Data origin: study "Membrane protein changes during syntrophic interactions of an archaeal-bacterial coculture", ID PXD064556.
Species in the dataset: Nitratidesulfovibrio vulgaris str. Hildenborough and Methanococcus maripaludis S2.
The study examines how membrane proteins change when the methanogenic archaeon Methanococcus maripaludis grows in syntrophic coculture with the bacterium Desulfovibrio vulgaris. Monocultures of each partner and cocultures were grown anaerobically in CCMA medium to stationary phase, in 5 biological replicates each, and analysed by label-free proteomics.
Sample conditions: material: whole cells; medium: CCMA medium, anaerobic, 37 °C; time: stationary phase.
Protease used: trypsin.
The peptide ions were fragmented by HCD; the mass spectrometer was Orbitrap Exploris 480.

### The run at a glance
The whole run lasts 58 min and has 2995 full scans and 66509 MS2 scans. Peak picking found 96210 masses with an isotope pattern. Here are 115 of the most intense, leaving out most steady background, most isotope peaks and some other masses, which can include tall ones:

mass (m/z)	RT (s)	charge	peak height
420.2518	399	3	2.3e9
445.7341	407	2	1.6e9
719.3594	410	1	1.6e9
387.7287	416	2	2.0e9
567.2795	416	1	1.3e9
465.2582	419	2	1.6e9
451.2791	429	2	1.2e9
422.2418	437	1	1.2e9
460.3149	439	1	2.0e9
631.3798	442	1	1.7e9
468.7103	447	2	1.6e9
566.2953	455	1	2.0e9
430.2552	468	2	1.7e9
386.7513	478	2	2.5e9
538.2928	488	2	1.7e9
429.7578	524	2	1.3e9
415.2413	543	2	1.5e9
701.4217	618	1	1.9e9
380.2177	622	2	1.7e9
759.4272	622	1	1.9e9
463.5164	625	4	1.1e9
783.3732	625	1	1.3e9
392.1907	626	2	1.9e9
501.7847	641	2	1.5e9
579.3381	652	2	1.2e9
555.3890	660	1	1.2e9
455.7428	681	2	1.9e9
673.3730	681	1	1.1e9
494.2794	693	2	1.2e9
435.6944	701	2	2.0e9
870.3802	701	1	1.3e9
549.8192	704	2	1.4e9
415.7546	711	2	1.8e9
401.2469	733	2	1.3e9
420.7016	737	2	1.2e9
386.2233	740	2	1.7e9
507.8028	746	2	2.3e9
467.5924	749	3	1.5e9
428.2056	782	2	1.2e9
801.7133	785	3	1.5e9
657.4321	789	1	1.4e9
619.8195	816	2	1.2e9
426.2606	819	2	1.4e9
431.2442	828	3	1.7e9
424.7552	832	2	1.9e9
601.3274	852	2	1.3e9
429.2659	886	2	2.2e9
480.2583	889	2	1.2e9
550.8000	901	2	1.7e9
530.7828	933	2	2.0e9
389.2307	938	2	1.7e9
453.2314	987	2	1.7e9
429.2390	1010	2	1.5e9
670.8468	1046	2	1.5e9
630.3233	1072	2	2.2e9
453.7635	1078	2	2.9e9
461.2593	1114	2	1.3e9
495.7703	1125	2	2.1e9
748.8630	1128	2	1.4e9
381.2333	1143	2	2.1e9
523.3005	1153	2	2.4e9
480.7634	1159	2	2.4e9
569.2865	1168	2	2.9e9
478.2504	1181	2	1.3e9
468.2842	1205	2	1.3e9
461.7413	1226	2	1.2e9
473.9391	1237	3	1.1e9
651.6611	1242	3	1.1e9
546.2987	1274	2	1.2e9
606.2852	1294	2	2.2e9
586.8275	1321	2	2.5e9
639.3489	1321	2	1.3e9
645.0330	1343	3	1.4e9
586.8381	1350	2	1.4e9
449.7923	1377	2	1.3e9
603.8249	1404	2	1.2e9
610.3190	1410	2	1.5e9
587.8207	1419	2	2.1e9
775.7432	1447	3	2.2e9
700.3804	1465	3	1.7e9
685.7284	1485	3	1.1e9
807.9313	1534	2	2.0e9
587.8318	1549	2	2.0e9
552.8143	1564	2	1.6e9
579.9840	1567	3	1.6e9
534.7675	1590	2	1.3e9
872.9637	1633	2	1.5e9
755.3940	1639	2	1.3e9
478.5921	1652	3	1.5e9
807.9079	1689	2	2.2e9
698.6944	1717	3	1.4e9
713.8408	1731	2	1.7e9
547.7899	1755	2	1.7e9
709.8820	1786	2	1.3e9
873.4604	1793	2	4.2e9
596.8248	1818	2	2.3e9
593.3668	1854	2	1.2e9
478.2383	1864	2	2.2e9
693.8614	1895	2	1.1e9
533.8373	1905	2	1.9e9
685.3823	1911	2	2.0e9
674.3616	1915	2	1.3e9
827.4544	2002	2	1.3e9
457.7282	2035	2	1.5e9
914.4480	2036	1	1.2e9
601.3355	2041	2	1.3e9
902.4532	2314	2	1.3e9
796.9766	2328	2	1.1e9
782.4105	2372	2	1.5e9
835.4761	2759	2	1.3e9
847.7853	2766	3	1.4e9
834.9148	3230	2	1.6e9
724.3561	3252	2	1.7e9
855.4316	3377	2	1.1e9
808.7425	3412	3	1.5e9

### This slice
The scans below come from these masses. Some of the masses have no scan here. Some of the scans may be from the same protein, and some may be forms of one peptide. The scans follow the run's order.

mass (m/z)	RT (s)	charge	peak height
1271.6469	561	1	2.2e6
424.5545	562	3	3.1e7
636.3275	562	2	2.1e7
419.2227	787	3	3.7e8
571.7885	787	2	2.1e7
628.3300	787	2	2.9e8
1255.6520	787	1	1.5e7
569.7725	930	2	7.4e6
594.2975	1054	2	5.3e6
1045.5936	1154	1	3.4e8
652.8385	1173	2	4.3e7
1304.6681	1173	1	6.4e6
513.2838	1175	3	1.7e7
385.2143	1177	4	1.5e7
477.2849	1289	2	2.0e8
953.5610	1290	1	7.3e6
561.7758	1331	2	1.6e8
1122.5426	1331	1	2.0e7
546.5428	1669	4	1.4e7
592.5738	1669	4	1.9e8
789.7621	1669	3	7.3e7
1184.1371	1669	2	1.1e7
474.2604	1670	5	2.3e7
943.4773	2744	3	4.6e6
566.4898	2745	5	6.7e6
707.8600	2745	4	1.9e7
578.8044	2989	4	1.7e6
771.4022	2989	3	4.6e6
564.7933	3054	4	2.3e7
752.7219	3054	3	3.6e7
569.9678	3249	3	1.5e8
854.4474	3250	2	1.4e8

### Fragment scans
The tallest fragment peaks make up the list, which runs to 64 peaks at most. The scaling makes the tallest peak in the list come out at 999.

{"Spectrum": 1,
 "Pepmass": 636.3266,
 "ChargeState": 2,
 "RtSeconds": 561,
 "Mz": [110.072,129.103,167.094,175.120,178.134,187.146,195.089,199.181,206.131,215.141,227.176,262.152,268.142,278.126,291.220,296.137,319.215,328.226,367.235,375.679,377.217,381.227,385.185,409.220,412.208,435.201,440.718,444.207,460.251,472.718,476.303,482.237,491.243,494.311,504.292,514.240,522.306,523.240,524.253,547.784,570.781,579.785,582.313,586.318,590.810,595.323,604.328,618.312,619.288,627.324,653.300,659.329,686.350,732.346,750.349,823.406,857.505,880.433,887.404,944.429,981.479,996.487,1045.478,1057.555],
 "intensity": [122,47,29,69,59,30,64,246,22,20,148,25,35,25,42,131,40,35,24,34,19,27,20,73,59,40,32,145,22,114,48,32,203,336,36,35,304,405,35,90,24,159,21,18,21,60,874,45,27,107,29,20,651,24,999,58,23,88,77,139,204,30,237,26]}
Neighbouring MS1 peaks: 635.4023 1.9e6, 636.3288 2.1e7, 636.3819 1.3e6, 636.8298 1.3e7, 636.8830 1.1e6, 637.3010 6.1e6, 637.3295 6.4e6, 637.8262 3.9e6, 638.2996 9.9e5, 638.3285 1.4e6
Best hit: LLTGHPEM(ox)TTR, probability 99%
What each peak is:
ion	m/z
y1	175.12
y3	377.22
y4	524.25
y5	653.30
y6	750.35
y6²⁺	375.68
y7	887.40
y7²⁺	444.21
y8	944.43
y8²⁺	472.72
y9	1045.48
y9²⁺	523.24
y10²⁺	579.79
b2	227.18
b3	328.23
b5	522.31
b9	996.49
y4-CH4SO	460.25
y6-CH4SO	686.35
y7-CH4SO	823.41
y7-CH4SO²⁺	412.21
y7-H2O²⁺	435.20
y8-CH4SO	880.43
y8-CH4SO²⁺	440.72
y9-CH4SO	981.48
y9-CH4SO²⁺	491.24
y9-H2O²⁺	514.24
y10-CH4SO²⁺	547.78
y10-H2O²⁺	570.78
b4-H2O	367.24
b5-H2O	504.29
a2	199.18
a5	494.31
parent-CH4SO²⁺	604.33
parent-H2O²⁺	627.32
internal-GH-CO	167.09
internal-LT-CO	187.15
internal-GH	195.09
internal-LT	215.14
internal-TGH-H2O	278.13
internal-TGH	296.14
internal-LTGH	409.22
H immonium	110.07

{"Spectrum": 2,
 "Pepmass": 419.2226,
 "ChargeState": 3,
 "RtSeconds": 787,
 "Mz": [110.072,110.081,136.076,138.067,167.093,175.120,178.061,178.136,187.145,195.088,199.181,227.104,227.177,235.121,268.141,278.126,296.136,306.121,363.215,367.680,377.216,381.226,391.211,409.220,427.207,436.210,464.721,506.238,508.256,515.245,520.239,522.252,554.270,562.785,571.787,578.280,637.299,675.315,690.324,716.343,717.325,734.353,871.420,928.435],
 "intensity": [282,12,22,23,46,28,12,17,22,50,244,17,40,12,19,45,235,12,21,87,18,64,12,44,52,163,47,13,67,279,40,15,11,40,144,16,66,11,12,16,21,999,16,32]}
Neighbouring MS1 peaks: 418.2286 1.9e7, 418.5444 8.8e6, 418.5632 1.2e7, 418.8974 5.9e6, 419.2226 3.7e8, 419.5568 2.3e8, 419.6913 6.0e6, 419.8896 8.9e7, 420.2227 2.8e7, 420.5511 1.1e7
Compared with scan 1, this peptide measures about 15.99 Da lighter. Shared peaks include that scan's b2, y1 and y3. Moved by the same mass, divided by the ion's charge: scan 1's y4 to 508.26, y5 to 637.30, y6 to 734.35, y6²⁺ to 367.68, y7 to 871.42.
Best hit: LLTGHPEMTTR, probability 99%
What each peak is:
ion	m/z
y1	175.12
y3	377.22
y4	508.26
y5	637.30
y6	734.35
y6²⁺	367.68
y7	871.42
y7²⁺	436.21
y8	928.44
y8²⁺	464.72
y9²⁺	515.25
y10²⁺	571.79
b2	227.18
y6-H2O	716.34
y6-NH3	717.33
y7-H2O²⁺	427.21
y9-H2O²⁺	506.24
y10-H2O²⁺	562.79
a2	199.18
internal-GH-CO	167.09
internal-GH	195.09
internal-PE	227.10
internal-HP	235.12
internal-TGH-H2O	278.13
internal-TGH	296.14
internal-LTGH	409.22
H immonium	110.07

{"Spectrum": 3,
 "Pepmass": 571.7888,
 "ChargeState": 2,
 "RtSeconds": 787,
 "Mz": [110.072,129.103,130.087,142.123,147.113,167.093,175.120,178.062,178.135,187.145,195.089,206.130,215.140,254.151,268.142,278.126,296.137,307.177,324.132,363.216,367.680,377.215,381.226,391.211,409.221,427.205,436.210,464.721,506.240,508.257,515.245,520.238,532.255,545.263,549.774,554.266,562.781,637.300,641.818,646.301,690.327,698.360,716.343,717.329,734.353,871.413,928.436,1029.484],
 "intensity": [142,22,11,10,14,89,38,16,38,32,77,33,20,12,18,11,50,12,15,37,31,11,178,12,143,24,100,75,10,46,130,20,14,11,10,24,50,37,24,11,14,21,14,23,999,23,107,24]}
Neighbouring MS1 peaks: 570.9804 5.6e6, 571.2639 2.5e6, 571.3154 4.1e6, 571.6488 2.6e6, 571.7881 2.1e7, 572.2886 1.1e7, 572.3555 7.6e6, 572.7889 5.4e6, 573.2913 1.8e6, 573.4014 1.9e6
Compared with scan 2, this peptide measures about 113.08 Da lighter. The two peak together, so the shorter may have broken off the longer in the ion source. Recurring here: that scan's y5, y6, y6²⁺, y7, y7²⁺, y8, y8²⁺ and y9²⁺.
Best hit: LTGHPEMTTR, probability 99%
What each peak is:
ion	m/z
y1	175.12
y3	377.22
y4	508.26
y5	637.30
y6	734.35
y6²⁺	367.68
y7	871.41
y7²⁺	436.21
y8	928.44
y8²⁺	464.72
y9	1029.48
y9²⁺	515.25
b2	215.14
b4	409.22
y6-H2O	716.34
y6-NH3	717.33
y7-H2O²⁺	427.21
y9-H2O²⁺	506.24
b3-H2O	254.15
b4-H2O	391.21
a2	187.15
a4	381.23
parent-H2O²⁺	562.78
internal-GH-CO	167.09
internal-GH	195.09
internal-TGH-H2O	278.13
internal-TGH	296.14
H immonium	110.07

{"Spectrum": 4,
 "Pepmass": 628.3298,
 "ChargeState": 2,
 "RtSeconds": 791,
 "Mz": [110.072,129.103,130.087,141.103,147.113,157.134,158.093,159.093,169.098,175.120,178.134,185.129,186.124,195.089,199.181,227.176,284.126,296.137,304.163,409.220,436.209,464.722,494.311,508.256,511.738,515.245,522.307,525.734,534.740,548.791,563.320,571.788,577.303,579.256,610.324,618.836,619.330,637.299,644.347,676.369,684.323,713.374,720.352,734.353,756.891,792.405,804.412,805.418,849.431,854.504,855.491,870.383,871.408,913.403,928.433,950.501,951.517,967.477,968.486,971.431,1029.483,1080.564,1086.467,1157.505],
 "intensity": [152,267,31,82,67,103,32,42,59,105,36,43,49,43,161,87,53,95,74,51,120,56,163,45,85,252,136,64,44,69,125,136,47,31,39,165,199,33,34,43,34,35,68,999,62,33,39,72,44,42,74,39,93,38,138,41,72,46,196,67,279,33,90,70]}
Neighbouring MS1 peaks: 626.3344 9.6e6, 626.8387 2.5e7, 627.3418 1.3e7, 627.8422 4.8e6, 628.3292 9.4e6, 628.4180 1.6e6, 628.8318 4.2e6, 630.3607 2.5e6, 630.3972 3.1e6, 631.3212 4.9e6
Same neutral mass as scan 2, in a different charge state and at about the same time. Recurring here: scan 2's y5, y6, y7, y7²⁺, y8, y8²⁺, y9²⁺ and y10²⁺.
Best hit: LLTGHPEMTTR, probability 99%
What each peak is:
ion	m/z
y1	175.12
y4	508.26
y5	637.30
y6	734.35
y7	871.41
y7²⁺	436.21
y8	928.43
y8²⁺	464.72
y9	1029.48
y9²⁺	515.25
y10²⁺	571.79
b2	227.18
b5	522.31
y1-NH3	158.09
a2	199.18
a5	494.31
parent-H2O²⁺	619.33
internal-GH	195.09
internal-TGH	296.14
internal-LTGH	409.22
H immonium	110.07

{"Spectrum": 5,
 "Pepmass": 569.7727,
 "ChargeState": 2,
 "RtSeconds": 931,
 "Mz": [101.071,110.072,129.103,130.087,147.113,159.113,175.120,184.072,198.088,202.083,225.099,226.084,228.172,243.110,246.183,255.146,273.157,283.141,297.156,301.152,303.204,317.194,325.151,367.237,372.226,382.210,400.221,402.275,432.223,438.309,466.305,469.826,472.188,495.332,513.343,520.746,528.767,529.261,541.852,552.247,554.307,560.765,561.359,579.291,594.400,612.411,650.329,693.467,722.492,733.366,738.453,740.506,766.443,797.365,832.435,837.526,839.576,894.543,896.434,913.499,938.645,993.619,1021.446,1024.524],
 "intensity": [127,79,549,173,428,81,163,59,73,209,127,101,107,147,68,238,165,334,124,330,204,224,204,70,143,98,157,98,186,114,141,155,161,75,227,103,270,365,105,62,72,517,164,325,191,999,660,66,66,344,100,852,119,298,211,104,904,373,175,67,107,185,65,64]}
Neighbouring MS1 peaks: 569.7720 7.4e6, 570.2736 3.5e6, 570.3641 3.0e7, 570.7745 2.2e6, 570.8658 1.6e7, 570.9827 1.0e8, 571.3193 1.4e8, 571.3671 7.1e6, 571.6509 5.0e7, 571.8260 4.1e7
Best hit: QNVM(ox)AFDAAR, probability 99%
What each peak is:
ion	m/z
y1	175.12
y3	317.19
y4	432.22
y5	579.29
y6	650.33
y7	797.37
y8	896.43
b2	243.11
y7-CH4SO	733.37
y8-CH4SO	832.44
b2-H2O	225.10
b2-NH3	226.08
b3-NH3	325.15
b4-NH3	472.19
a1	101.07
parent-H2O²⁺	560.77
Probable co-eluting peptide: GGSVVKPLVGVK (2+), giving y1 147.11, b3 202.08, y2 246.18, b4 301.15, y3 303.20, b5 400.22, y4 402.28, y6 612.41, b8 738.45, y7 740.51, b9 837.53, y8 839.58, b10 894.54, y9 938.65, b11 993.62

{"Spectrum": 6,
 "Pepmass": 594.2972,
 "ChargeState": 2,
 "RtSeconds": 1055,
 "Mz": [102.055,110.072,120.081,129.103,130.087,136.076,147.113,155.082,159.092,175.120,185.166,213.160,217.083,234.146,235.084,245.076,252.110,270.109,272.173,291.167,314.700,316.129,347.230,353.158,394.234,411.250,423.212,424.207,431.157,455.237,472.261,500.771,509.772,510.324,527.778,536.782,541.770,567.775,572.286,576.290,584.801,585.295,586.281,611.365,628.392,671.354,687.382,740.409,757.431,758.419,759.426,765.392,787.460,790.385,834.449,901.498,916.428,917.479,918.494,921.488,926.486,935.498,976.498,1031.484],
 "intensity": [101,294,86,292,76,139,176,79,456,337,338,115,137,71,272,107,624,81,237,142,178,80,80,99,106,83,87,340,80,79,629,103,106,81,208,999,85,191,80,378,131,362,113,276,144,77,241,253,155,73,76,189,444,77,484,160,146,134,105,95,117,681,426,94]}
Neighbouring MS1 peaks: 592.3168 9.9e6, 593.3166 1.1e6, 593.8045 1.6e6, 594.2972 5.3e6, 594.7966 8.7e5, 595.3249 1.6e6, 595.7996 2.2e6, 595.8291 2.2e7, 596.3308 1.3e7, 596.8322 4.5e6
Best hit: DEWETVRPR, probability 99%
What each peak is:
ion	m/z
y1	175.12
y2	272.17
y5	628.39
y5²⁺	314.70
y6	757.43
y7²⁺	472.26
y8²⁺	536.78
b2	245.08
b3	431.16
b7	916.43
y3-NH3	411.25
y5-NH3	611.37
y6-NH3	740.41
y7-NH3	926.49
y8-H2O²⁺	527.78
a2	217.08
parent-H2O²⁺	585.30
E immonium	102.06
W immonium	159.09

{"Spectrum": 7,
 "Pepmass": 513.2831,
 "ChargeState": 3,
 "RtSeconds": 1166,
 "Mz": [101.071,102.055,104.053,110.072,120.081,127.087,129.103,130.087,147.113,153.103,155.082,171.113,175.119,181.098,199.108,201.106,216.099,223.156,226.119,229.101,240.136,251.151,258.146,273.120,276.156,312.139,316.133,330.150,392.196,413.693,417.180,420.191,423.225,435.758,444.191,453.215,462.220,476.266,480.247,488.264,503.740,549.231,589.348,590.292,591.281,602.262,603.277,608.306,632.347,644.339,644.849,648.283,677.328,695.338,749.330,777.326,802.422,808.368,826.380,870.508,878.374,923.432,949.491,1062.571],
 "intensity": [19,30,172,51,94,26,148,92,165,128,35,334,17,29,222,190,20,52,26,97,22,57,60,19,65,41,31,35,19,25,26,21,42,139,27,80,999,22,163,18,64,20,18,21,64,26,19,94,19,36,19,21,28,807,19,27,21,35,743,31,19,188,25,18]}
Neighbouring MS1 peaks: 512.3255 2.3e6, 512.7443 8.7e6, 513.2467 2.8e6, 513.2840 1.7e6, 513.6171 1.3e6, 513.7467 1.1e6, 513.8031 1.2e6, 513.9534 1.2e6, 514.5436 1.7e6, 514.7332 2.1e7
Best hit: HLPQIFAKDHGFK, probability 90%
What each peak is:
ion	m/z
y1	147.11
y4	488.26
y7	802.42
y8	949.49
y9	1062.57
y11²⁺	644.34
b2	251.15
b4	476.27
b5	589.35
y1-H2O	129.10
y1-NH3	130.09
a2	223.16
Q immonium	101.07
H immonium	110.07
F immonium	120.08

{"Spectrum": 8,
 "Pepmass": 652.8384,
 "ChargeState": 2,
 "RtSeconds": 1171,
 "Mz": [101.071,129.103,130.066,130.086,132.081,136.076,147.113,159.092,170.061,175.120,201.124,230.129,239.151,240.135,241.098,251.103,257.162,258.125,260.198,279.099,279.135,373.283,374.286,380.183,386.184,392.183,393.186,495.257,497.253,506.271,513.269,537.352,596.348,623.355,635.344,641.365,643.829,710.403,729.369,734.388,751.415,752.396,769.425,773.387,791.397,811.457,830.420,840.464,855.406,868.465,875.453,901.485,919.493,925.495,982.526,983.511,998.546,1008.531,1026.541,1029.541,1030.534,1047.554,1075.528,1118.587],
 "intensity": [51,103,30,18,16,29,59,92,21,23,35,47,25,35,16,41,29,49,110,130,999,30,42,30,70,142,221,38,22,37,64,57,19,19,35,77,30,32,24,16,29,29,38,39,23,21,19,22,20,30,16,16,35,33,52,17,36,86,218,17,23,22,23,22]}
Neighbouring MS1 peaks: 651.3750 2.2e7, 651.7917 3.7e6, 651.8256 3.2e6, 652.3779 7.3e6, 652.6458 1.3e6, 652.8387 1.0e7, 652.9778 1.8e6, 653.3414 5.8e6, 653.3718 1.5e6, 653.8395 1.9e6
Best hit: WAQKPVTGGTPY, probability 99%
What each peak is:
ion	m/z
y2	279.14
y3	380.18
y8	791.40
y9	919.49
y10	1047.55
y11	1118.59
b2	258.13
b3	386.18
b6	710.40
b7	811.46
b8	868.47
b9	925.50
b10	1026.54
y8-H2O	773.39
y9-H2O	901.49
y10-H2O	1029.54
y10-NH3	1030.53
b4-NH3	497.25
b10-H2O	1008.53
a2	230.13
a10	998.55
parent-H2O²⁺	643.83
internal-VT	201.12
internal-QK	257.16
internal-PVTGGT	513.27
Q immonium	101.07
Y immonium	136.08
W immonium	159.09

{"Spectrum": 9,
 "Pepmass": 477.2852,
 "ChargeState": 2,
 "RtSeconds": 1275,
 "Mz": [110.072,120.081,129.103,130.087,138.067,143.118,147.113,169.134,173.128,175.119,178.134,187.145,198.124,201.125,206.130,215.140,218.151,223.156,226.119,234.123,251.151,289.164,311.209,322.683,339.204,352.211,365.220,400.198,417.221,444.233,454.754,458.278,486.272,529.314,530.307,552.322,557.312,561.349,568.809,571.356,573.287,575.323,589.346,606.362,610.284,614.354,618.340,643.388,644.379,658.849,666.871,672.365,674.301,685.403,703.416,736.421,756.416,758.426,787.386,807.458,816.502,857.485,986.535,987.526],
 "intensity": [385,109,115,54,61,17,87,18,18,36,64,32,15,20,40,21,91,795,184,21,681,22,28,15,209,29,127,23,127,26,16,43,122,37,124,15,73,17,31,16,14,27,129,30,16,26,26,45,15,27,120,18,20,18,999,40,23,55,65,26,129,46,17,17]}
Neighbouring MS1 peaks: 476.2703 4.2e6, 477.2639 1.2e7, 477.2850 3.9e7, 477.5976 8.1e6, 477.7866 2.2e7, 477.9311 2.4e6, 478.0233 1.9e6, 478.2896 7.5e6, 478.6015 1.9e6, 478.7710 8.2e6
Compared with scan 7, the neutral mass is about 584.27 Da lighter. The peaks in common include that scan's b2, b5 and y1. Moved by the same mass, divided by the ion's charge: that scan's y7 to 218.15 (y2 here), y8 to 365.22 (y3 here), y11²⁺ to 352.21 (y6²⁺ here).
Best hit: HLPQIFAK, probability 99%
What each peak is:
ion	m/z
y1	147.11
y2	218.15
y3	365.22
y5	606.36
y6	703.42
y6²⁺	352.21
y7	816.50
b2	251.15
b5	589.35
b6	736.42
b7	807.46
y1-H2O	129.10
y1-NH3	130.09
y2-NH3	201.13
a2	223.16
a5	561.35
internal-PQ-CO	198.12
internal-PQ	226.12
internal-LPQ	339.20
internal-PQIF	486.27
internal-PQIFA	557.31
H immonium	110.07
F immonium	120.08
Probable co-eluting peptide: LSDKEVDILQNR (3+), giving y1 175.12, y2 289.16, y3 417.22, y4 530.31, b5 573.29, y5 643.39, b7 787.39, y7 857.49, y8 986.54

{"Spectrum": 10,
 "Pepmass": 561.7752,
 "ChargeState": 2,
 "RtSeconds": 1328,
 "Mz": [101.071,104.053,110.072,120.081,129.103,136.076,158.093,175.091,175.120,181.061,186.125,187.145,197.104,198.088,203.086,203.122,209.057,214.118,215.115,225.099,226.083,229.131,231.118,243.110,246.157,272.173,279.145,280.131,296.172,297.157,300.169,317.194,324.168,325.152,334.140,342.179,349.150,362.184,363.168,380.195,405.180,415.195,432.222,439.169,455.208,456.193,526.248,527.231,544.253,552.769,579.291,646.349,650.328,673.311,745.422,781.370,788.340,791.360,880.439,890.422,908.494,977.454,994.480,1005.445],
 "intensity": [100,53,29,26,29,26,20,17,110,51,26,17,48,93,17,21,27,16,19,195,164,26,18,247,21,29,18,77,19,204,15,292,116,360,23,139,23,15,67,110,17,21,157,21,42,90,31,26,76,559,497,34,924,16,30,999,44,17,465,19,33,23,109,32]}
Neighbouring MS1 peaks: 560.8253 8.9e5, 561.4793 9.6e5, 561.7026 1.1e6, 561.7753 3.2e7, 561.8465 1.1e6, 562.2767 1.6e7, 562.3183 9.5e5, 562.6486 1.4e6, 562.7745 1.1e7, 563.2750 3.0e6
Relative to scan 5, the neutral mass is about 15.99 Da lighter. The peaks in common include that scan's b2, y1, y3, y4, y5 and y6. Shifted by that mass: scan 5's y7 to 781.37, y8 to 880.44.
Best hit: QNVMAFDAAR, probability 99%
What each peak is:
ion	m/z
y1	175.12
y2	246.16
y3	317.19
y4	432.22
y5	579.29
y6	650.33
y7	781.37
y8	880.44
y9	994.48
b2	243.11
b3	342.18
b5	544.25
y1-NH3	158.09
y2-NH3	229.13
y3-NH3	300.17
y4-NH3	415.20
y9-NH3	977.45
b2-H2O	225.10
b2-NH3	226.08
b3-H2O	324.17
b3-NH3	325.15
b4-H2O	455.21
b4-NH3	456.19
b5-H2O	526.25
b5-NH3	527.23
b6-H2O	673.31
b7-H2O	788.34
a1	101.07
a2	215.12
parent-H2O²⁺	552.77
internal-MA-CO	175.09
internal-NV-CO	186.13
internal-MA	203.09
internal-VM-CO	203.12
internal-NV	214.12
internal-VM	231.12
internal-AFD	334.14
internal-AFDA	405.18
M immonium	104.05
F immonium	120.08

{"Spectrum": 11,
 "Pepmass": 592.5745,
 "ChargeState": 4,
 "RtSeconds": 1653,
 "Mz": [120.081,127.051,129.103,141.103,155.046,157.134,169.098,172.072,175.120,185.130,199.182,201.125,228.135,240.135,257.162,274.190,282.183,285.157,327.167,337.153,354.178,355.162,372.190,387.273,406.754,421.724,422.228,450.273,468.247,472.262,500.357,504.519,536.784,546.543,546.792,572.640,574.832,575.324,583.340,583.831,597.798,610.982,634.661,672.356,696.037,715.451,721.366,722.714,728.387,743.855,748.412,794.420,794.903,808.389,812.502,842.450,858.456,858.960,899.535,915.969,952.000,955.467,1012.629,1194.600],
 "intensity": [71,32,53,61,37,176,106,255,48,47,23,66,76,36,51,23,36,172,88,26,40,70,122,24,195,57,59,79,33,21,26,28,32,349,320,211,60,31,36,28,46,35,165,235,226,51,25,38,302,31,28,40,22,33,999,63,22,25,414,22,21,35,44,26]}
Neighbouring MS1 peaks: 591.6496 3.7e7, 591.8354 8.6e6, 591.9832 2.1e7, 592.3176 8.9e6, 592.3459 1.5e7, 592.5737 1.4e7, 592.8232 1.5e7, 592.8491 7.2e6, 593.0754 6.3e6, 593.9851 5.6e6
Against scan 6, the neutral mass is about 1179.69 Da heavier. The peaks in common include that scan's y1, y7²⁺ and y8²⁺.
Best hit: ALPAIADKPFRDEWETVRPR, probability 99%
What each peak is:
ion	m/z
y1	175.12
y7²⁺	472.26
y8²⁺	536.78
y13²⁺	858.46
y13³⁺	572.64
y14²⁺	915.97
y14³⁺	610.98
y15³⁺	634.66
y17³⁺	696.04
y18³⁺	728.39
y18⁴⁺	546.54
b2	185.13
b3	282.18
a2	157.13
internal-PAIAD	468.25
F immonium	120.08
y18⁴⁺ isotope	546.79
y13²⁺ isotope	858.96
Probable co-eluting peptide: GNLSPSQLLVR (2+), giving b2 172.07, y2 274.19, b3 285.16, b4 372.19, y3 387.27, y4 500.36, y6 715.45, y7 812.50, y8 899.54

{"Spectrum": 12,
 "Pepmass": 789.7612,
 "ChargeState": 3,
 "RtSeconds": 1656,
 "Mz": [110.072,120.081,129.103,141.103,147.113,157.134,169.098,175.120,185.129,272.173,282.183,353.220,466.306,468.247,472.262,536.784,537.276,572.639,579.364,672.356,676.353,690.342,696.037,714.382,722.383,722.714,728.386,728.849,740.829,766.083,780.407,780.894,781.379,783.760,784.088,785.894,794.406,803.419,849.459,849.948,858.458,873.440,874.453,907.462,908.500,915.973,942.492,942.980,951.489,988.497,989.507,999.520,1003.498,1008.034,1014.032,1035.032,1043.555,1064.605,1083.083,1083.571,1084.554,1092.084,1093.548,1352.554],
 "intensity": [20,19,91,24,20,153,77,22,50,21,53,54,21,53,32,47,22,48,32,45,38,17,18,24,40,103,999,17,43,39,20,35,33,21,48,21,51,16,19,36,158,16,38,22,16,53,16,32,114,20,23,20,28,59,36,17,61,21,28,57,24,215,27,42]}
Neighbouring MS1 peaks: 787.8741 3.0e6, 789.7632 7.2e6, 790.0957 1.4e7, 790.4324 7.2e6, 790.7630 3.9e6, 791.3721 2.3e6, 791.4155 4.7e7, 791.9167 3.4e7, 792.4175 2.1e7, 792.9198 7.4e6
Same neutral mass as scan 11, at another charge and at about the same time. Shared peaks include scan 11's b3, y1, y7²⁺, y8²⁺, y13²⁺, y14²⁺, y17³⁺ and y18³⁺.
Best hit: ALPAIADKPFRDEWETVRPR, probability 99%
What each peak is:
ion	m/z
y1	175.12
y2	272.17
y7²⁺	472.26
y8²⁺	536.78
y10²⁺	672.36
y12²⁺	794.41
y13²⁺	858.46
y14²⁺	915.97
y15²⁺	951.49
y16²⁺	1008.03
y17²⁺	1043.56
y17³⁺	696.04
y18²⁺	1092.08
y18³⁺	728.39
y19³⁺	766.08
b2	185.13
b3	282.18
b4	353.22
b5	466.31
y12-NH3²⁺	785.89
y13-H2O²⁺	849.46
y13-NH3²⁺	849.95
y14-NH3²⁺	907.46
y15-H2O²⁺	942.49
y15-NH3²⁺	942.98
y16-NH3²⁺	999.52
y17-NH3²⁺	1035.03
y18-H2O²⁺	1083.08
y18-NH3²⁺	1083.57
a2	157.13
parent-H2O³⁺	783.76
parent-NH3³⁺	784.09
internal-PA-CO	141.10
internal-PA	169.10
internal-PAIAD	468.25
F immonium	120.08

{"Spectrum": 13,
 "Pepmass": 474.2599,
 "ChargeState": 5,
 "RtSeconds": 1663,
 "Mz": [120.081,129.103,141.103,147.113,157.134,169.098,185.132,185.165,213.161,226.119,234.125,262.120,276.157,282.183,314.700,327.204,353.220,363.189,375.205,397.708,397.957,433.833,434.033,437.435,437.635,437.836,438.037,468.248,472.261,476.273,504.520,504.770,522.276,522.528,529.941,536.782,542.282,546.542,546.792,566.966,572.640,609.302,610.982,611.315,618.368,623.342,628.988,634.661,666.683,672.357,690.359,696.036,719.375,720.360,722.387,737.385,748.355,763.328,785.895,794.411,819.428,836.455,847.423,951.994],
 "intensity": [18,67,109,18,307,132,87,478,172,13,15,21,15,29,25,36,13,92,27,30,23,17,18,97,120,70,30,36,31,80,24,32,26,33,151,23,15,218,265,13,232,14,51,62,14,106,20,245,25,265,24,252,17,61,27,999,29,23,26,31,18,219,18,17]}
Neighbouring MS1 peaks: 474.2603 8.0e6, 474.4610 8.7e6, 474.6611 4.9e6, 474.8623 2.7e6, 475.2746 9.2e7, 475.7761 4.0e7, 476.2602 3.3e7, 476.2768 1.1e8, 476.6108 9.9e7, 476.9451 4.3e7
Same neutral mass as scan 12, at another charge and at about the same time. The peaks in common include that scan's b2, b3, b4, y7²⁺, y8²⁺, y12²⁺ and y17³⁺.
Best hit: ALPAIADKPFRDEWETVRPR, probability 99%
What each peak is:
ion	m/z
y5²⁺	314.70
y7²⁺	472.26
y8²⁺	536.78
y12²⁺	794.41
y12³⁺	529.94
y13³⁺	572.64
y14³⁺	610.98
y15³⁺	634.66
y17³⁺	696.04
y18⁵⁺	437.44
b2	185.13
b3	282.18
b4	353.22
y12-NH3²⁺	785.90
a2	157.13
internal-PAIAD	468.25
F immonium	120.08
y18⁵⁺ isotope	437.64
y18⁵⁺ 2nd isotope	437.84
y18⁵⁺ 3rd isotope	438.04
y14³⁺ isotope	611.32

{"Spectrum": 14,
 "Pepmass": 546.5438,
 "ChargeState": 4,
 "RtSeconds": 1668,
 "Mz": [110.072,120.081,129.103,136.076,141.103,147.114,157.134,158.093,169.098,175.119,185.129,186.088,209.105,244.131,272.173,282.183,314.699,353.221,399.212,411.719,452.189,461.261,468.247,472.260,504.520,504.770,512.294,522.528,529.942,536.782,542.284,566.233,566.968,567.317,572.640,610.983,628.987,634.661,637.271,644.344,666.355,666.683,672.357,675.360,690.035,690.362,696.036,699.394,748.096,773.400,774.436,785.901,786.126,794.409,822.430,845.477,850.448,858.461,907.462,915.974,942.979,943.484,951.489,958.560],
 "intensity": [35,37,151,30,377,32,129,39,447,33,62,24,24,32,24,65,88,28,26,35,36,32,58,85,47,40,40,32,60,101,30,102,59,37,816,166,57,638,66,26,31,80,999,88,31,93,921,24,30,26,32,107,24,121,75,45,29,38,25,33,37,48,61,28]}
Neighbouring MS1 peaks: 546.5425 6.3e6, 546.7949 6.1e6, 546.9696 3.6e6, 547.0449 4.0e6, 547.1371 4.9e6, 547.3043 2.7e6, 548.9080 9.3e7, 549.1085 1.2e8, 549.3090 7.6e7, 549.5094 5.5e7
Against scan 12, the neutral mass is about 184.12 Da lighter. The two peak together, so the shorter may have broken off the longer in the ion source. The peaks in common include scan 12's y2, y7²⁺, y8²⁺, y12²⁺, y13²⁺, y14²⁺, y15²⁺ and y17³⁺. Moved by the same mass: scan 12's b5 to 282.18 (b3 here).
Best hit: PAIADKPFRDEWETVRPR, probability 99%
What each peak is:
ion	m/z
y1	175.12
y2	272.17
y5²⁺	314.70
y7²⁺	472.26
y8²⁺	536.78
y12²⁺	794.41
y12³⁺	529.94
y13²⁺	858.46
y13³⁺	572.64
y14²⁺	915.97
y14³⁺	610.98
y15²⁺	951.49
y15³⁺	634.66
y16⁴⁺	504.52
y17³⁺	696.04
b2	169.10
b3	282.18
b4	353.22
b5	468.25
y1-NH3	158.09
y12-NH3²⁺	785.90
y14-NH3²⁺	907.46
y15-NH3²⁺	942.98
a2	141.10
parent-NH3⁴⁺	542.28
internal-AI-CO	157.13
internal-AI	185.13
internal-DK	244.13
F immonium	120.08
y16⁴⁺ isotope	504.77
y15-NH3²⁺ isotope	943.48

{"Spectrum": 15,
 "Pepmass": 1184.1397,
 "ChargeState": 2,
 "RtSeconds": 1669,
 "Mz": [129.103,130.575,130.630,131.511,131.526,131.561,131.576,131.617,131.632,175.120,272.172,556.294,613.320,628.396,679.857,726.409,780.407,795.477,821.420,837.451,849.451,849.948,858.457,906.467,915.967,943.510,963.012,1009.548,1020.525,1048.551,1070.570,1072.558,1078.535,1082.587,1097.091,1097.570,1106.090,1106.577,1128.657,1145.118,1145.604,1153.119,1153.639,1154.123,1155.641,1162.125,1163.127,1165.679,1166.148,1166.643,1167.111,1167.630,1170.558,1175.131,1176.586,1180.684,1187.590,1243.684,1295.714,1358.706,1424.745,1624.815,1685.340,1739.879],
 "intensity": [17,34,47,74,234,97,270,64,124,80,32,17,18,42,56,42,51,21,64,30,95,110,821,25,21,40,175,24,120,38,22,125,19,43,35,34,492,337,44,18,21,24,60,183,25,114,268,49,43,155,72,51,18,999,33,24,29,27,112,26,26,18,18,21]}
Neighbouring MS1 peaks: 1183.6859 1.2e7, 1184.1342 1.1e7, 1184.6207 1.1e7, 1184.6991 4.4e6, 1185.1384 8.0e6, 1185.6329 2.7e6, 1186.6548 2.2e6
Same neutral mass as scan 12, at another charge and at about the same time. The peaks in common include that scan's y1, y2, y13²⁺ and y14²⁺.
Best hit: ALPAIADKPFRDEWETVRPR, probability 90%
What each peak is:
ion	m/z
y1	175.12
y2	272.17
y5	628.40
y7	943.51
y8	1072.56
y9	1187.59
y13²⁺	858.46
y14²⁺	915.97
b11	1180.68
b12	1295.71
b13	1424.75
b15	1739.88
b18²⁺	1048.55
b19²⁺	1097.09
y9-NH3	1170.56
y13-H2O²⁺	849.45
y13-NH3²⁺	849.95
parent-H2O²⁺	1175.13

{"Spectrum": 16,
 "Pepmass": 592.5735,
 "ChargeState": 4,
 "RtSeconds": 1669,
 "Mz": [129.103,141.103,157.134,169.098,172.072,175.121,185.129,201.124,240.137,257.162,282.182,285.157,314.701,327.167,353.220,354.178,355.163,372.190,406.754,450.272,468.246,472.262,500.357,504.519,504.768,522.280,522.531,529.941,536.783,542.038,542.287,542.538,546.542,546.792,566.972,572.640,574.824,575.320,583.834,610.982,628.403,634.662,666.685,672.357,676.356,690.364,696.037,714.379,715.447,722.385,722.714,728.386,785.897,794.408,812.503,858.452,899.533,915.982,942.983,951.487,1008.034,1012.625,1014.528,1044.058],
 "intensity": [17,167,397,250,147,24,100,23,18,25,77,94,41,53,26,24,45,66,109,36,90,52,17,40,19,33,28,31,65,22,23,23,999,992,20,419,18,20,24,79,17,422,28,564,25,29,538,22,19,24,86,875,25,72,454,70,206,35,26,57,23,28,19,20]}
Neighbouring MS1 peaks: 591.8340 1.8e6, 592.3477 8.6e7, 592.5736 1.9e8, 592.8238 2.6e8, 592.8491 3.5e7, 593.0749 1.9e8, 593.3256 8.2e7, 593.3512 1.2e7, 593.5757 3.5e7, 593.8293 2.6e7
Same neutral mass as scan 13, in a different charge state and at about the same time. The peaks in common include that scan's y7²⁺, y8²⁺, y12²⁺, y12³⁺, y13³⁺, y14³⁺, y15³⁺ and y17³⁺.
Best hit: ALPAIADKPFRDEWETVRPR, probability 99%
What each peak is:
ion	m/z
y1	175.12
y5²⁺	314.70
y7²⁺	472.26
y8²⁺	536.78
y12²⁺	794.41
y12³⁺	529.94
y13²⁺	858.45
y13³⁺	572.64
y14³⁺	610.98
y15²⁺	951.49
y15³⁺	634.66
y16²⁺	1008.03
y17³⁺	696.04
y17⁴⁺	522.28
y18³⁺	728.39
y18⁴⁺	546.54
b2	185.13
b3	282.18
b4	353.22
y12-NH3²⁺	785.90
y15-NH3²⁺	942.98
a2	157.13
internal-PA-CO	141.10
internal-PA	169.10
internal-TV	201.12
internal-PAIAD	468.25
y17⁴⁺ isotope	522.53
y18⁴⁺ isotope	546.79
Probable co-eluting peptide: GNLSPSQLLVR (2+), giving b2 172.07, b3 285.16, b4 372.19, y4 500.36, y6 715.45, y7 812.50, y8 899.53, y9 1012.63

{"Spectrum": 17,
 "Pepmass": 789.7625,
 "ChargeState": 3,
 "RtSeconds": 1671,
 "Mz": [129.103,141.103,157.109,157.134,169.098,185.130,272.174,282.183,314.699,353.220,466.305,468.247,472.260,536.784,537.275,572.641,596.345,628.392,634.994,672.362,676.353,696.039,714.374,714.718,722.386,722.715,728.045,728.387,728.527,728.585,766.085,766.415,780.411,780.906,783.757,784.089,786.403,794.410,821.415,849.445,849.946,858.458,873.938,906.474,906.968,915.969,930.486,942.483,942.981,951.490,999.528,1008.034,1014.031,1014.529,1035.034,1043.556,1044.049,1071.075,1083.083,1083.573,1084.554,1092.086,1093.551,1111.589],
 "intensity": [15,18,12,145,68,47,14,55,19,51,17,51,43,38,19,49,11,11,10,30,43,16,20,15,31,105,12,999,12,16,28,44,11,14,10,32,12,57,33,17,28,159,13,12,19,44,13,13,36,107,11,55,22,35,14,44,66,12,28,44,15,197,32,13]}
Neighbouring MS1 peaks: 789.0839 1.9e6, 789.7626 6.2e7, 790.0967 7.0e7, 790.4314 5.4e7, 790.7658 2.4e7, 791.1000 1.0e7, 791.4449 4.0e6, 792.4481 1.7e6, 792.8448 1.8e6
The same neutral mass as scan 16, in a different charge state and at about the same time. Shared peaks include that scan's y7²⁺, y8²⁺, y12²⁺, y13²⁺, y15²⁺, y16²⁺, y17³⁺ and y18³⁺.
Best hit: ALPAIADKPFRDEWETVRPR, probability 99%
What each peak is:
ion	m/z
y2	272.17
y5	628.39
y5²⁺	314.70
y7²⁺	472.26
y8²⁺	536.78
y12²⁺	794.41
y13²⁺	858.46
y14²⁺	915.97
y15²⁺	951.49
y16²⁺	1008.03
y17²⁺	1043.56
y17³⁺	696.04
y18²⁺	1092.09
y18³⁺	728.39
y19³⁺	766.09
b2	185.13
b3	282.18
b4	353.22
b5	466.31
y1-H2O	157.11
y13-H2O²⁺	849.45
y13-NH3²⁺	849.95
y14-H2O²⁺	906.97
y15-H2O²⁺	942.48
y15-NH3²⁺	942.98
y16-NH3²⁺	999.53
y17-NH3²⁺	1035.03
y18-NH3²⁺	1083.57
a2	157.13
parent-H2O³⁺	783.76
parent-NH3³⁺	784.09
internal-PA-CO	141.10
internal-PA	169.10
internal-PAIAD	468.25
internal-PAIADK	596.35
y19³⁺ isotope	766.42
y17²⁺ isotope	1044.05

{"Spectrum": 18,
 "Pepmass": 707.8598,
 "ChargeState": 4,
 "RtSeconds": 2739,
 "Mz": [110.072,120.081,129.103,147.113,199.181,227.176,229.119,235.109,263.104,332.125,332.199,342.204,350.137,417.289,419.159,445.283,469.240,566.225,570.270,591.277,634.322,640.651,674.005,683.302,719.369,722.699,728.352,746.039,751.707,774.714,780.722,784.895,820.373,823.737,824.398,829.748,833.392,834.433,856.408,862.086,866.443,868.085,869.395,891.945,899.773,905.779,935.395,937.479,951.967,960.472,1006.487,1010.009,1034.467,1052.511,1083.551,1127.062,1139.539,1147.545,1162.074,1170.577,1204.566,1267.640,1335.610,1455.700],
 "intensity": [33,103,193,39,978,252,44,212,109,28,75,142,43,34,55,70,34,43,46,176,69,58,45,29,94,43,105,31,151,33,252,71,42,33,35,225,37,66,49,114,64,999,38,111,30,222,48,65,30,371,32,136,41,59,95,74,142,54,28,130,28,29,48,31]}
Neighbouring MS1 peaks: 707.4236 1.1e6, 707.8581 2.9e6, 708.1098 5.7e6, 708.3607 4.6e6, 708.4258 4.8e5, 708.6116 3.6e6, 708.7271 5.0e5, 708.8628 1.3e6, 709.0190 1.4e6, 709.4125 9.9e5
Best hit: IIDFSSFVHDVLGMKSDAFKGGSNEK, probability 99%
What each peak is:
ion	m/z
y1	147.11
y6	591.28
y7	719.37
y8	866.44
y9	937.48
y9²⁺	469.24
y10	1052.51
y11	1139.54
y11²⁺	570.27
y12	1267.64
y12²⁺	634.32
y14	1455.70
y14²⁺	728.35
y15²⁺	784.90
y16²⁺	834.43
y17²⁺	891.95
y18²⁺	960.47
y18³⁺	640.65
y19²⁺	1010.01
y20²⁺	1083.55
y20³⁺	722.70
y21²⁺	1127.06
y21³⁺	751.71
y22²⁺	1170.58
y22³⁺	780.72
y23³⁺	829.75
y24³⁺	868.09
y25³⁺	905.78
b2	227.18
b3	342.20
y1-H2O	129.10
y18-NH3²⁺	951.97
y22-NH3²⁺	1162.07
a2	199.18
internal-ID	229.12
internal-FS	235.11
internal-DF	263.10
internal-DFS-H2O	332.13
internal-DFS	350.14
H immonium	110.07
F immonium	120.08

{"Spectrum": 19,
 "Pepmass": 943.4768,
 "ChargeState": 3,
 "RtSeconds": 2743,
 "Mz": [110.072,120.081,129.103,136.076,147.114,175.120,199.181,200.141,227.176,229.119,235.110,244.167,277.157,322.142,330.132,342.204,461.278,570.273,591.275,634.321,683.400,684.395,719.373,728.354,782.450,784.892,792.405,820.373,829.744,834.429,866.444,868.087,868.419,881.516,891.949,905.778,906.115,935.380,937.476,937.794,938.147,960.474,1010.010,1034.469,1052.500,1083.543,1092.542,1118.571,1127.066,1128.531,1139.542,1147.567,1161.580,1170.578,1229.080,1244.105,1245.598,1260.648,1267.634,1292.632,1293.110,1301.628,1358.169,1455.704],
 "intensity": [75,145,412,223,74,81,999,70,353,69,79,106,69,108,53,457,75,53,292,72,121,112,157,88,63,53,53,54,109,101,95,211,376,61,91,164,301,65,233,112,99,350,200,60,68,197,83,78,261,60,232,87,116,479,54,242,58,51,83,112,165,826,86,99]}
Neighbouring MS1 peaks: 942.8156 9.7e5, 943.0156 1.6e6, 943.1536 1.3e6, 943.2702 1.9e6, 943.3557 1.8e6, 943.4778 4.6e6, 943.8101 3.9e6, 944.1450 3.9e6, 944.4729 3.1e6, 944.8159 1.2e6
Same neutral mass as scan 18, in a different charge state and at about the same time. Recurring here: that scan's y18²⁺, y19²⁺, y20²⁺, y21²⁺, y22²⁺, y23³⁺, y24³⁺ and y25³⁺.
Best hit: IIDFSSFVHDVLGMKSDAFKGGSNEK, probability 99%
What each peak is:
ion	m/z
y1	147.11
y6	591.28
y7	719.37
y8	866.44
y9	937.48
y10	1052.50
y11	1139.54
y11²⁺	570.27
y12	1267.63
y12²⁺	634.32
y14	1455.70
y14²⁺	728.35
y15²⁺	784.89
y16²⁺	834.43
y17²⁺	891.95
y18²⁺	960.47
y19²⁺	1010.01
y20²⁺	1083.54
y21²⁺	1127.07
y22²⁺	1170.58
y23²⁺	1244.11
y23³⁺	829.74
y24²⁺	1301.63
y24³⁺	868.09
y25²⁺	1358.17
y25³⁺	905.78
b2	227.18
b3	342.20
b10	1161.58
b11	1260.65
y1-H2O	129.10
y24-H2O²⁺	1292.63
y24-NH3²⁺	1293.11
b7-H2O	792.41
a2	199.18
parent-NH3³⁺	937.79
internal-ID	229.12
internal-FS	235.11
internal-FSS	322.14
H immonium	110.07
F immonium	120.08
y24³⁺ isotope	868.42
y25³⁺ isotope	906.12

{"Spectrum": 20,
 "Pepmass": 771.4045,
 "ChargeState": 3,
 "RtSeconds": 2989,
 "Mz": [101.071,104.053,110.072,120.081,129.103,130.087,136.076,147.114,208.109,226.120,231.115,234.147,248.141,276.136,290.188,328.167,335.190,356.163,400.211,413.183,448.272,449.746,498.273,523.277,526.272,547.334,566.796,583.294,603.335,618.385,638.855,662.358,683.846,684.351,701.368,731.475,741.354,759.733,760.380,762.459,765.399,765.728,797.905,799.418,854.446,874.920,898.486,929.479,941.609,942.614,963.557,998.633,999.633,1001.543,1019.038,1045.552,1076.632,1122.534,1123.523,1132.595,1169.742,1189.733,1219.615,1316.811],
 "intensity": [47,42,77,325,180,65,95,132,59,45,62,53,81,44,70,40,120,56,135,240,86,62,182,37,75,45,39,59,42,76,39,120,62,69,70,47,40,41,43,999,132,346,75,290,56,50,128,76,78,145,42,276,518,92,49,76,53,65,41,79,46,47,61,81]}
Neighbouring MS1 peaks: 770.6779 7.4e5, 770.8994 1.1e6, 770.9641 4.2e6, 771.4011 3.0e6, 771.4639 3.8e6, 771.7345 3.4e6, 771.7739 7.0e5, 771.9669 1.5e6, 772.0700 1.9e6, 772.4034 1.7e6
Best hit: QFSNKIIDFSSFVHDVLGMK, probability 99%
What each peak is:
ion	m/z
y1	147.11
y5	547.33
y6	662.36
y7	799.42
y7²⁺	400.21
y8	898.49
y8²⁺	449.75
y9	1045.55
y9²⁺	523.28
y10	1132.60
y10²⁺	566.80
y11	1219.62
y12²⁺	683.85
y13²⁺	741.35
y14²⁺	797.91
y15²⁺	854.45
y18²⁺	1019.04
b2	276.14
y1-H2O	129.10
y1-NH3	130.09
b6-NH3	701.37
b8-NH3	929.48
b15-NH3²⁺	874.92
a1	101.07
a2	248.14
parent-H2O³⁺	765.40
parent-NH3³⁺	765.73
M immonium	104.05
H immonium	110.07
F immonium	120.08
y12²⁺ isotope	684.35
Probable co-eluting peptide: QPFGIGPIIGLITSK (2+), giving b2 226.12, y2 234.15, y6 618.39, y7 731.48, y9 941.61, y10 998.63

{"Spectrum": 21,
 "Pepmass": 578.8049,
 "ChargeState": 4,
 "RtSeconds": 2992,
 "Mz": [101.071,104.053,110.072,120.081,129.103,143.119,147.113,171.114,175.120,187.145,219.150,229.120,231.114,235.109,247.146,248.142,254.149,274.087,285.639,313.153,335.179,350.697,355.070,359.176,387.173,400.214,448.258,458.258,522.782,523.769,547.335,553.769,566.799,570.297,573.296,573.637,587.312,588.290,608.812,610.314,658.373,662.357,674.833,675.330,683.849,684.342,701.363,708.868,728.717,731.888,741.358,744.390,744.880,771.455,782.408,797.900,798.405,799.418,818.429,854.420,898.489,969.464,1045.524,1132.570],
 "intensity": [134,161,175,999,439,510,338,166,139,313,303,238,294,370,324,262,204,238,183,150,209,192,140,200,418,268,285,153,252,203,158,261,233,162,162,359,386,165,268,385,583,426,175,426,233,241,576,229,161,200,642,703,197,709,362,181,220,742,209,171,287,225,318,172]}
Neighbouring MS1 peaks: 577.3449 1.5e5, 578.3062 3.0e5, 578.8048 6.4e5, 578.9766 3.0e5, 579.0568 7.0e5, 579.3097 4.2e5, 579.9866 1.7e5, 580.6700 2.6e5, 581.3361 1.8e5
Same neutral mass as scan 20, at another charge and at about the same time. Recurring here: that scan's y7, y7²⁺, y8, y10, y10²⁺, y12²⁺, y13²⁺ and y14²⁺.
Best hit: QFSNKIIDFSSFVHDVLGMK, probability 99%
What each peak is:
ion	m/z
y1	147.11
y3	335.18
y4	448.26
y5	547.34
y6	662.36
y7	799.42
y7²⁺	400.21
y8	898.49
y10	1132.57
y10²⁺	566.80
y11²⁺	610.31
y12²⁺	683.85
y13²⁺	741.36
y14²⁺	797.90
y19³⁺	728.72
y1-H2O	129.10
y12-H2O²⁺	674.83
y12-NH3²⁺	675.33
b5-NH3	588.29
b6-NH3	701.36
b6-H2O²⁺	350.70
a1	101.07
a2	248.14
internal-LG-CO	143.12
internal-LG	171.11
internal-FV-CO	219.15
internal-ID	229.12
internal-FS	235.11
internal-FV	247.15
M immonium	104.05
H immonium	110.07
F immonium	120.08
y14²⁺ isotope	798.41

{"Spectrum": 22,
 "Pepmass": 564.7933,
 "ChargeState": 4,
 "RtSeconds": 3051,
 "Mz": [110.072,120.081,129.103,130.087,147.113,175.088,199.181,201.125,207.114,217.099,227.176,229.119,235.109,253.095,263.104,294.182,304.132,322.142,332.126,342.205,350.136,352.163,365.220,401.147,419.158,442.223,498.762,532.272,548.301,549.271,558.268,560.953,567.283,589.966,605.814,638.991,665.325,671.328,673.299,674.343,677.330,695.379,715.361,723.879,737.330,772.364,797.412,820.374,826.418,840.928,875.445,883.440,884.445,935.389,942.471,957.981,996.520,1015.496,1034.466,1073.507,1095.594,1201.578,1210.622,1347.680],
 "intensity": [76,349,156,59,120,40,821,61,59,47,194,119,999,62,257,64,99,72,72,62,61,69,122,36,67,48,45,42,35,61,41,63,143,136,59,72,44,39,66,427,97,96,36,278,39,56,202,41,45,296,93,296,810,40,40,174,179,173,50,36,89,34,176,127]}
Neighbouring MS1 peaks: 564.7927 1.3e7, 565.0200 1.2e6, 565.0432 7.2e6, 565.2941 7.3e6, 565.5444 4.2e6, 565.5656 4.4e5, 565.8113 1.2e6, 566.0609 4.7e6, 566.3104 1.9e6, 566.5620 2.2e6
Against scan 19, this peptide measures about 572.26 Da lighter. The peaks in common include that scan's b2, b3 and y1. Shifted by that mass: that scan's y8 to 294.18 (y2 here), y9 to 365.22 (y3 here), y11 to 567.28 (y5 here), y12 to 695.38 (y6 here), y14 to 883.44 (y8 here).
Best hit: IIDFSSFVHDVLGMKSDAFK, probability 99%
What each peak is:
ion	m/z
y1	147.11
y2	294.18
y3	365.22
y5	567.28
y6	695.38
y7	826.42
y8	883.44
y8²⁺	442.22
y9	996.52
y9²⁺	498.76
y10	1095.59
y10²⁺	548.30
y11	1210.62
y11²⁺	605.81
y12	1347.68
y12²⁺	674.34
y13²⁺	723.88
y14²⁺	797.41
y15²⁺	840.93
y15³⁺	560.95
y16²⁺	884.45
y16³⁺	589.97
y17²⁺	957.98
y17³⁺	638.99
y18²⁺	1015.50
y18³⁺	677.33
b2	227.18
b3	342.21
y1-H2O	129.10
y1-NH3	130.09
y5-H2O	549.27
y13-NH3²⁺	715.36
y16-H2O²⁺	875.45
a2	199.18
internal-ID-CO	201.13
internal-FS-CO	207.11
internal-FS-H2O	217.10
internal-ID	229.12
internal-FS	235.11
internal-HD	253.10
internal-DF	263.10
internal-FSS-H2O	304.13
internal-FSS	322.14
internal-DFS-H2O	332.13
internal-DFS	350.14
internal-VHD	352.16
H immonium	110.07
F immonium	120.08

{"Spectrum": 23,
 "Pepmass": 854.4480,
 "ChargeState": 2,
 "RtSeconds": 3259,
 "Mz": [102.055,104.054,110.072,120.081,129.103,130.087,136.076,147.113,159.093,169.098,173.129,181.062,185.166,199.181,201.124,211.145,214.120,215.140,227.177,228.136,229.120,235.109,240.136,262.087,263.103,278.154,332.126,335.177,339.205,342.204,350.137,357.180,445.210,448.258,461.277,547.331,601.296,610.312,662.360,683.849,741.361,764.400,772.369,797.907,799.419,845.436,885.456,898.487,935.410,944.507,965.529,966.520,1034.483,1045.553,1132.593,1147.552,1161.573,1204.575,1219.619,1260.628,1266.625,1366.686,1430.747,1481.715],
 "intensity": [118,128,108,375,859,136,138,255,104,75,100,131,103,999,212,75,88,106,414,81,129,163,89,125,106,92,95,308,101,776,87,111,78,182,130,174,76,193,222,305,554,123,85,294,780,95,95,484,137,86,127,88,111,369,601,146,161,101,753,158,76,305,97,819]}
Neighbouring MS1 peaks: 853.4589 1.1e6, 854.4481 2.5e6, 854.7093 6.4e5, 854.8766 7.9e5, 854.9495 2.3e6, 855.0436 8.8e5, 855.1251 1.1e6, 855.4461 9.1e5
Compared with scan 22, this peptide measures about 548.26 Da lighter. Recurring here: that scan's b2, b3 and y1. Moved by the same mass: that scan's y7 to 278.15 (y2 here), y8 to 335.18 (y3 here), y9 to 448.26 (y4 here), y10 to 547.33 (y5 here), y11 to 662.36 (y6 here).
Best hit: IIDFSSFVHDVLGMK, probability 99%
What each peak is:
ion	m/z
y1	147.11
y2	278.15
y3	335.18
y4	448.26
y5	547.33
y6	662.36
y7	799.42
y8	898.49
y9	1045.55
y10	1132.59
y11	1219.62
y11²⁺	610.31
y12	1366.69
y12²⁺	683.85
y13	1481.72
y13²⁺	741.36
y14²⁺	797.91
b2	227.18
b3	342.20
b10	1161.57
b11	1260.63
b13	1430.75
y1-H2O	129.10
y1-NH3	130.09
a2	199.18
parent-H2O²⁺	845.44
internal-ID-CO	201.12
internal-ID	229.12
internal-FS	235.11
internal-DF	263.10
internal-DFS-H2O	332.13
internal-DFS	350.14
M immonium	104.05
H immonium	110.07
F immonium	120.08

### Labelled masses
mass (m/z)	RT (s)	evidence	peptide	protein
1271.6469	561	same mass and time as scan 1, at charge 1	LLTGHPEM(ox)TTR	Iron-sulfur cluster-binding protein (Q726S3)
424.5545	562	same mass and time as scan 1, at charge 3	LLTGHPEM(ox)TTR	Iron-sulfur cluster-binding protein (Q726S3)
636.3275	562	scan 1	LLTGHPEM(ox)TTR	Iron-sulfur cluster-binding protein (Q726S3)
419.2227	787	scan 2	LLTGHPEMTTR	Iron-sulfur cluster-binding protein (Q726S3)
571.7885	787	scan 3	LTGHPEMTTR	Iron-sulfur cluster-binding protein (Q726S3)
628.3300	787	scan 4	LLTGHPEMTTR	Iron-sulfur cluster-binding protein (Q726S3)
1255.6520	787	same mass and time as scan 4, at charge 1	LLTGHPEMTTR	Iron-sulfur cluster-binding protein (Q726S3)
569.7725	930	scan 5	QNVM(ox)AFDAAR	Iron-sulfur cluster-binding protein (Q726S3)
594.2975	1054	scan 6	DEWETVRPR	Iron-sulfur cluster-binding protein (Q726S3)
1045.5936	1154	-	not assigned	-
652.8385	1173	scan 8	WAQKPVTGGTPY	Iron-sulfur cluster-binding protein (Q726S3)
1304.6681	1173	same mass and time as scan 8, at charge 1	WAQKPVTGGTPY	Iron-sulfur cluster-binding protein (Q726S3)
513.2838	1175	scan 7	HLPQIFAKDHGFK	Iron-sulfur cluster-binding protein (Q726S3)
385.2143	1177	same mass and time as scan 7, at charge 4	HLPQIFAKDHGFK	Iron-sulfur cluster-binding protein (Q726S3)
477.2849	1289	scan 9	HLPQIFAK	Iron-sulfur cluster-binding protein (Q726S3)
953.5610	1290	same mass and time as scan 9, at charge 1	HLPQIFAK	Iron-sulfur cluster-binding protein (Q726S3)
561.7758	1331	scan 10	QNVMAFDAAR	Iron-sulfur cluster-binding protein (Q726S3)
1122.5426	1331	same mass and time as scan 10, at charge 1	QNVMAFDAAR	Iron-sulfur cluster-binding protein (Q726S3)
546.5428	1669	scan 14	PAIADKPFRDEWETVRPR	Iron-sulfur cluster-binding protein (Q726S3)
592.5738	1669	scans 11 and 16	ALPAIADKPFRDEWETVRPR	Iron-sulfur cluster-binding protein (Q726S3)
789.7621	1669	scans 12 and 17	ALPAIADKPFRDEWETVRPR	Iron-sulfur cluster-binding protein (Q726S3)
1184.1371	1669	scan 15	ALPAIADKPFRDEWETVRPR	Iron-sulfur cluster-binding protein (Q726S3)
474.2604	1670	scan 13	ALPAIADKPFRDEWETVRPR	Iron-sulfur cluster-binding protein (Q726S3)
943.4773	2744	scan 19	IIDFSSFVHDVLGMKSDAFKGGSNEK	Iron-sulfur cluster-binding protein (Q726S3)
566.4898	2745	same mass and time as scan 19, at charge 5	IIDFSSFVHDVLGMKSDAFKGGSNEK	Iron-sulfur cluster-binding protein (Q726S3)
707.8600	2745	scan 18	IIDFSSFVHDVLGMKSDAFKGGSNEK	Iron-sulfur cluster-binding protein (Q726S3)
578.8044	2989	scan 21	QFSNKIIDFSSFVHDVLGMK	Iron-sulfur cluster-binding protein (Q726S3)
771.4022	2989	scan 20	QFSNKIIDFSSFVHDVLGMK	Iron-sulfur cluster-binding protein (Q726S3)
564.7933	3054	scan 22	IIDFSSFVHDVLGMKSDAFK	Iron-sulfur cluster-binding protein (Q726S3)
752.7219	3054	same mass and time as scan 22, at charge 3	IIDFSSFVHDVLGMKSDAFK	Iron-sulfur cluster-binding protein (Q726S3)
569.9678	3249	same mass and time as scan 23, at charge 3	IIDFSSFVHDVLGMK	Iron-sulfur cluster-binding protein (Q726S3)
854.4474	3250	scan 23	IIDFSSFVHDVLGMK	Iron-sulfur cluster-binding protein (Q726S3)

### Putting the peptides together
- Scans 1, 2, 3, 4, 5, 6, 7, 8, 9, 10, 11, 12, 13, 14, 15, 16, 17, 18, 19, 20, 21, 22 and 23: 13 peptides of Iron-sulfur cluster-binding protein (DVU_3033, Q726S3, Nitratidesulfovibrio vulgaris). These scans cover residues 422-433, 436-468, 534-543, 565-575 and 578-608 of its 717 residues.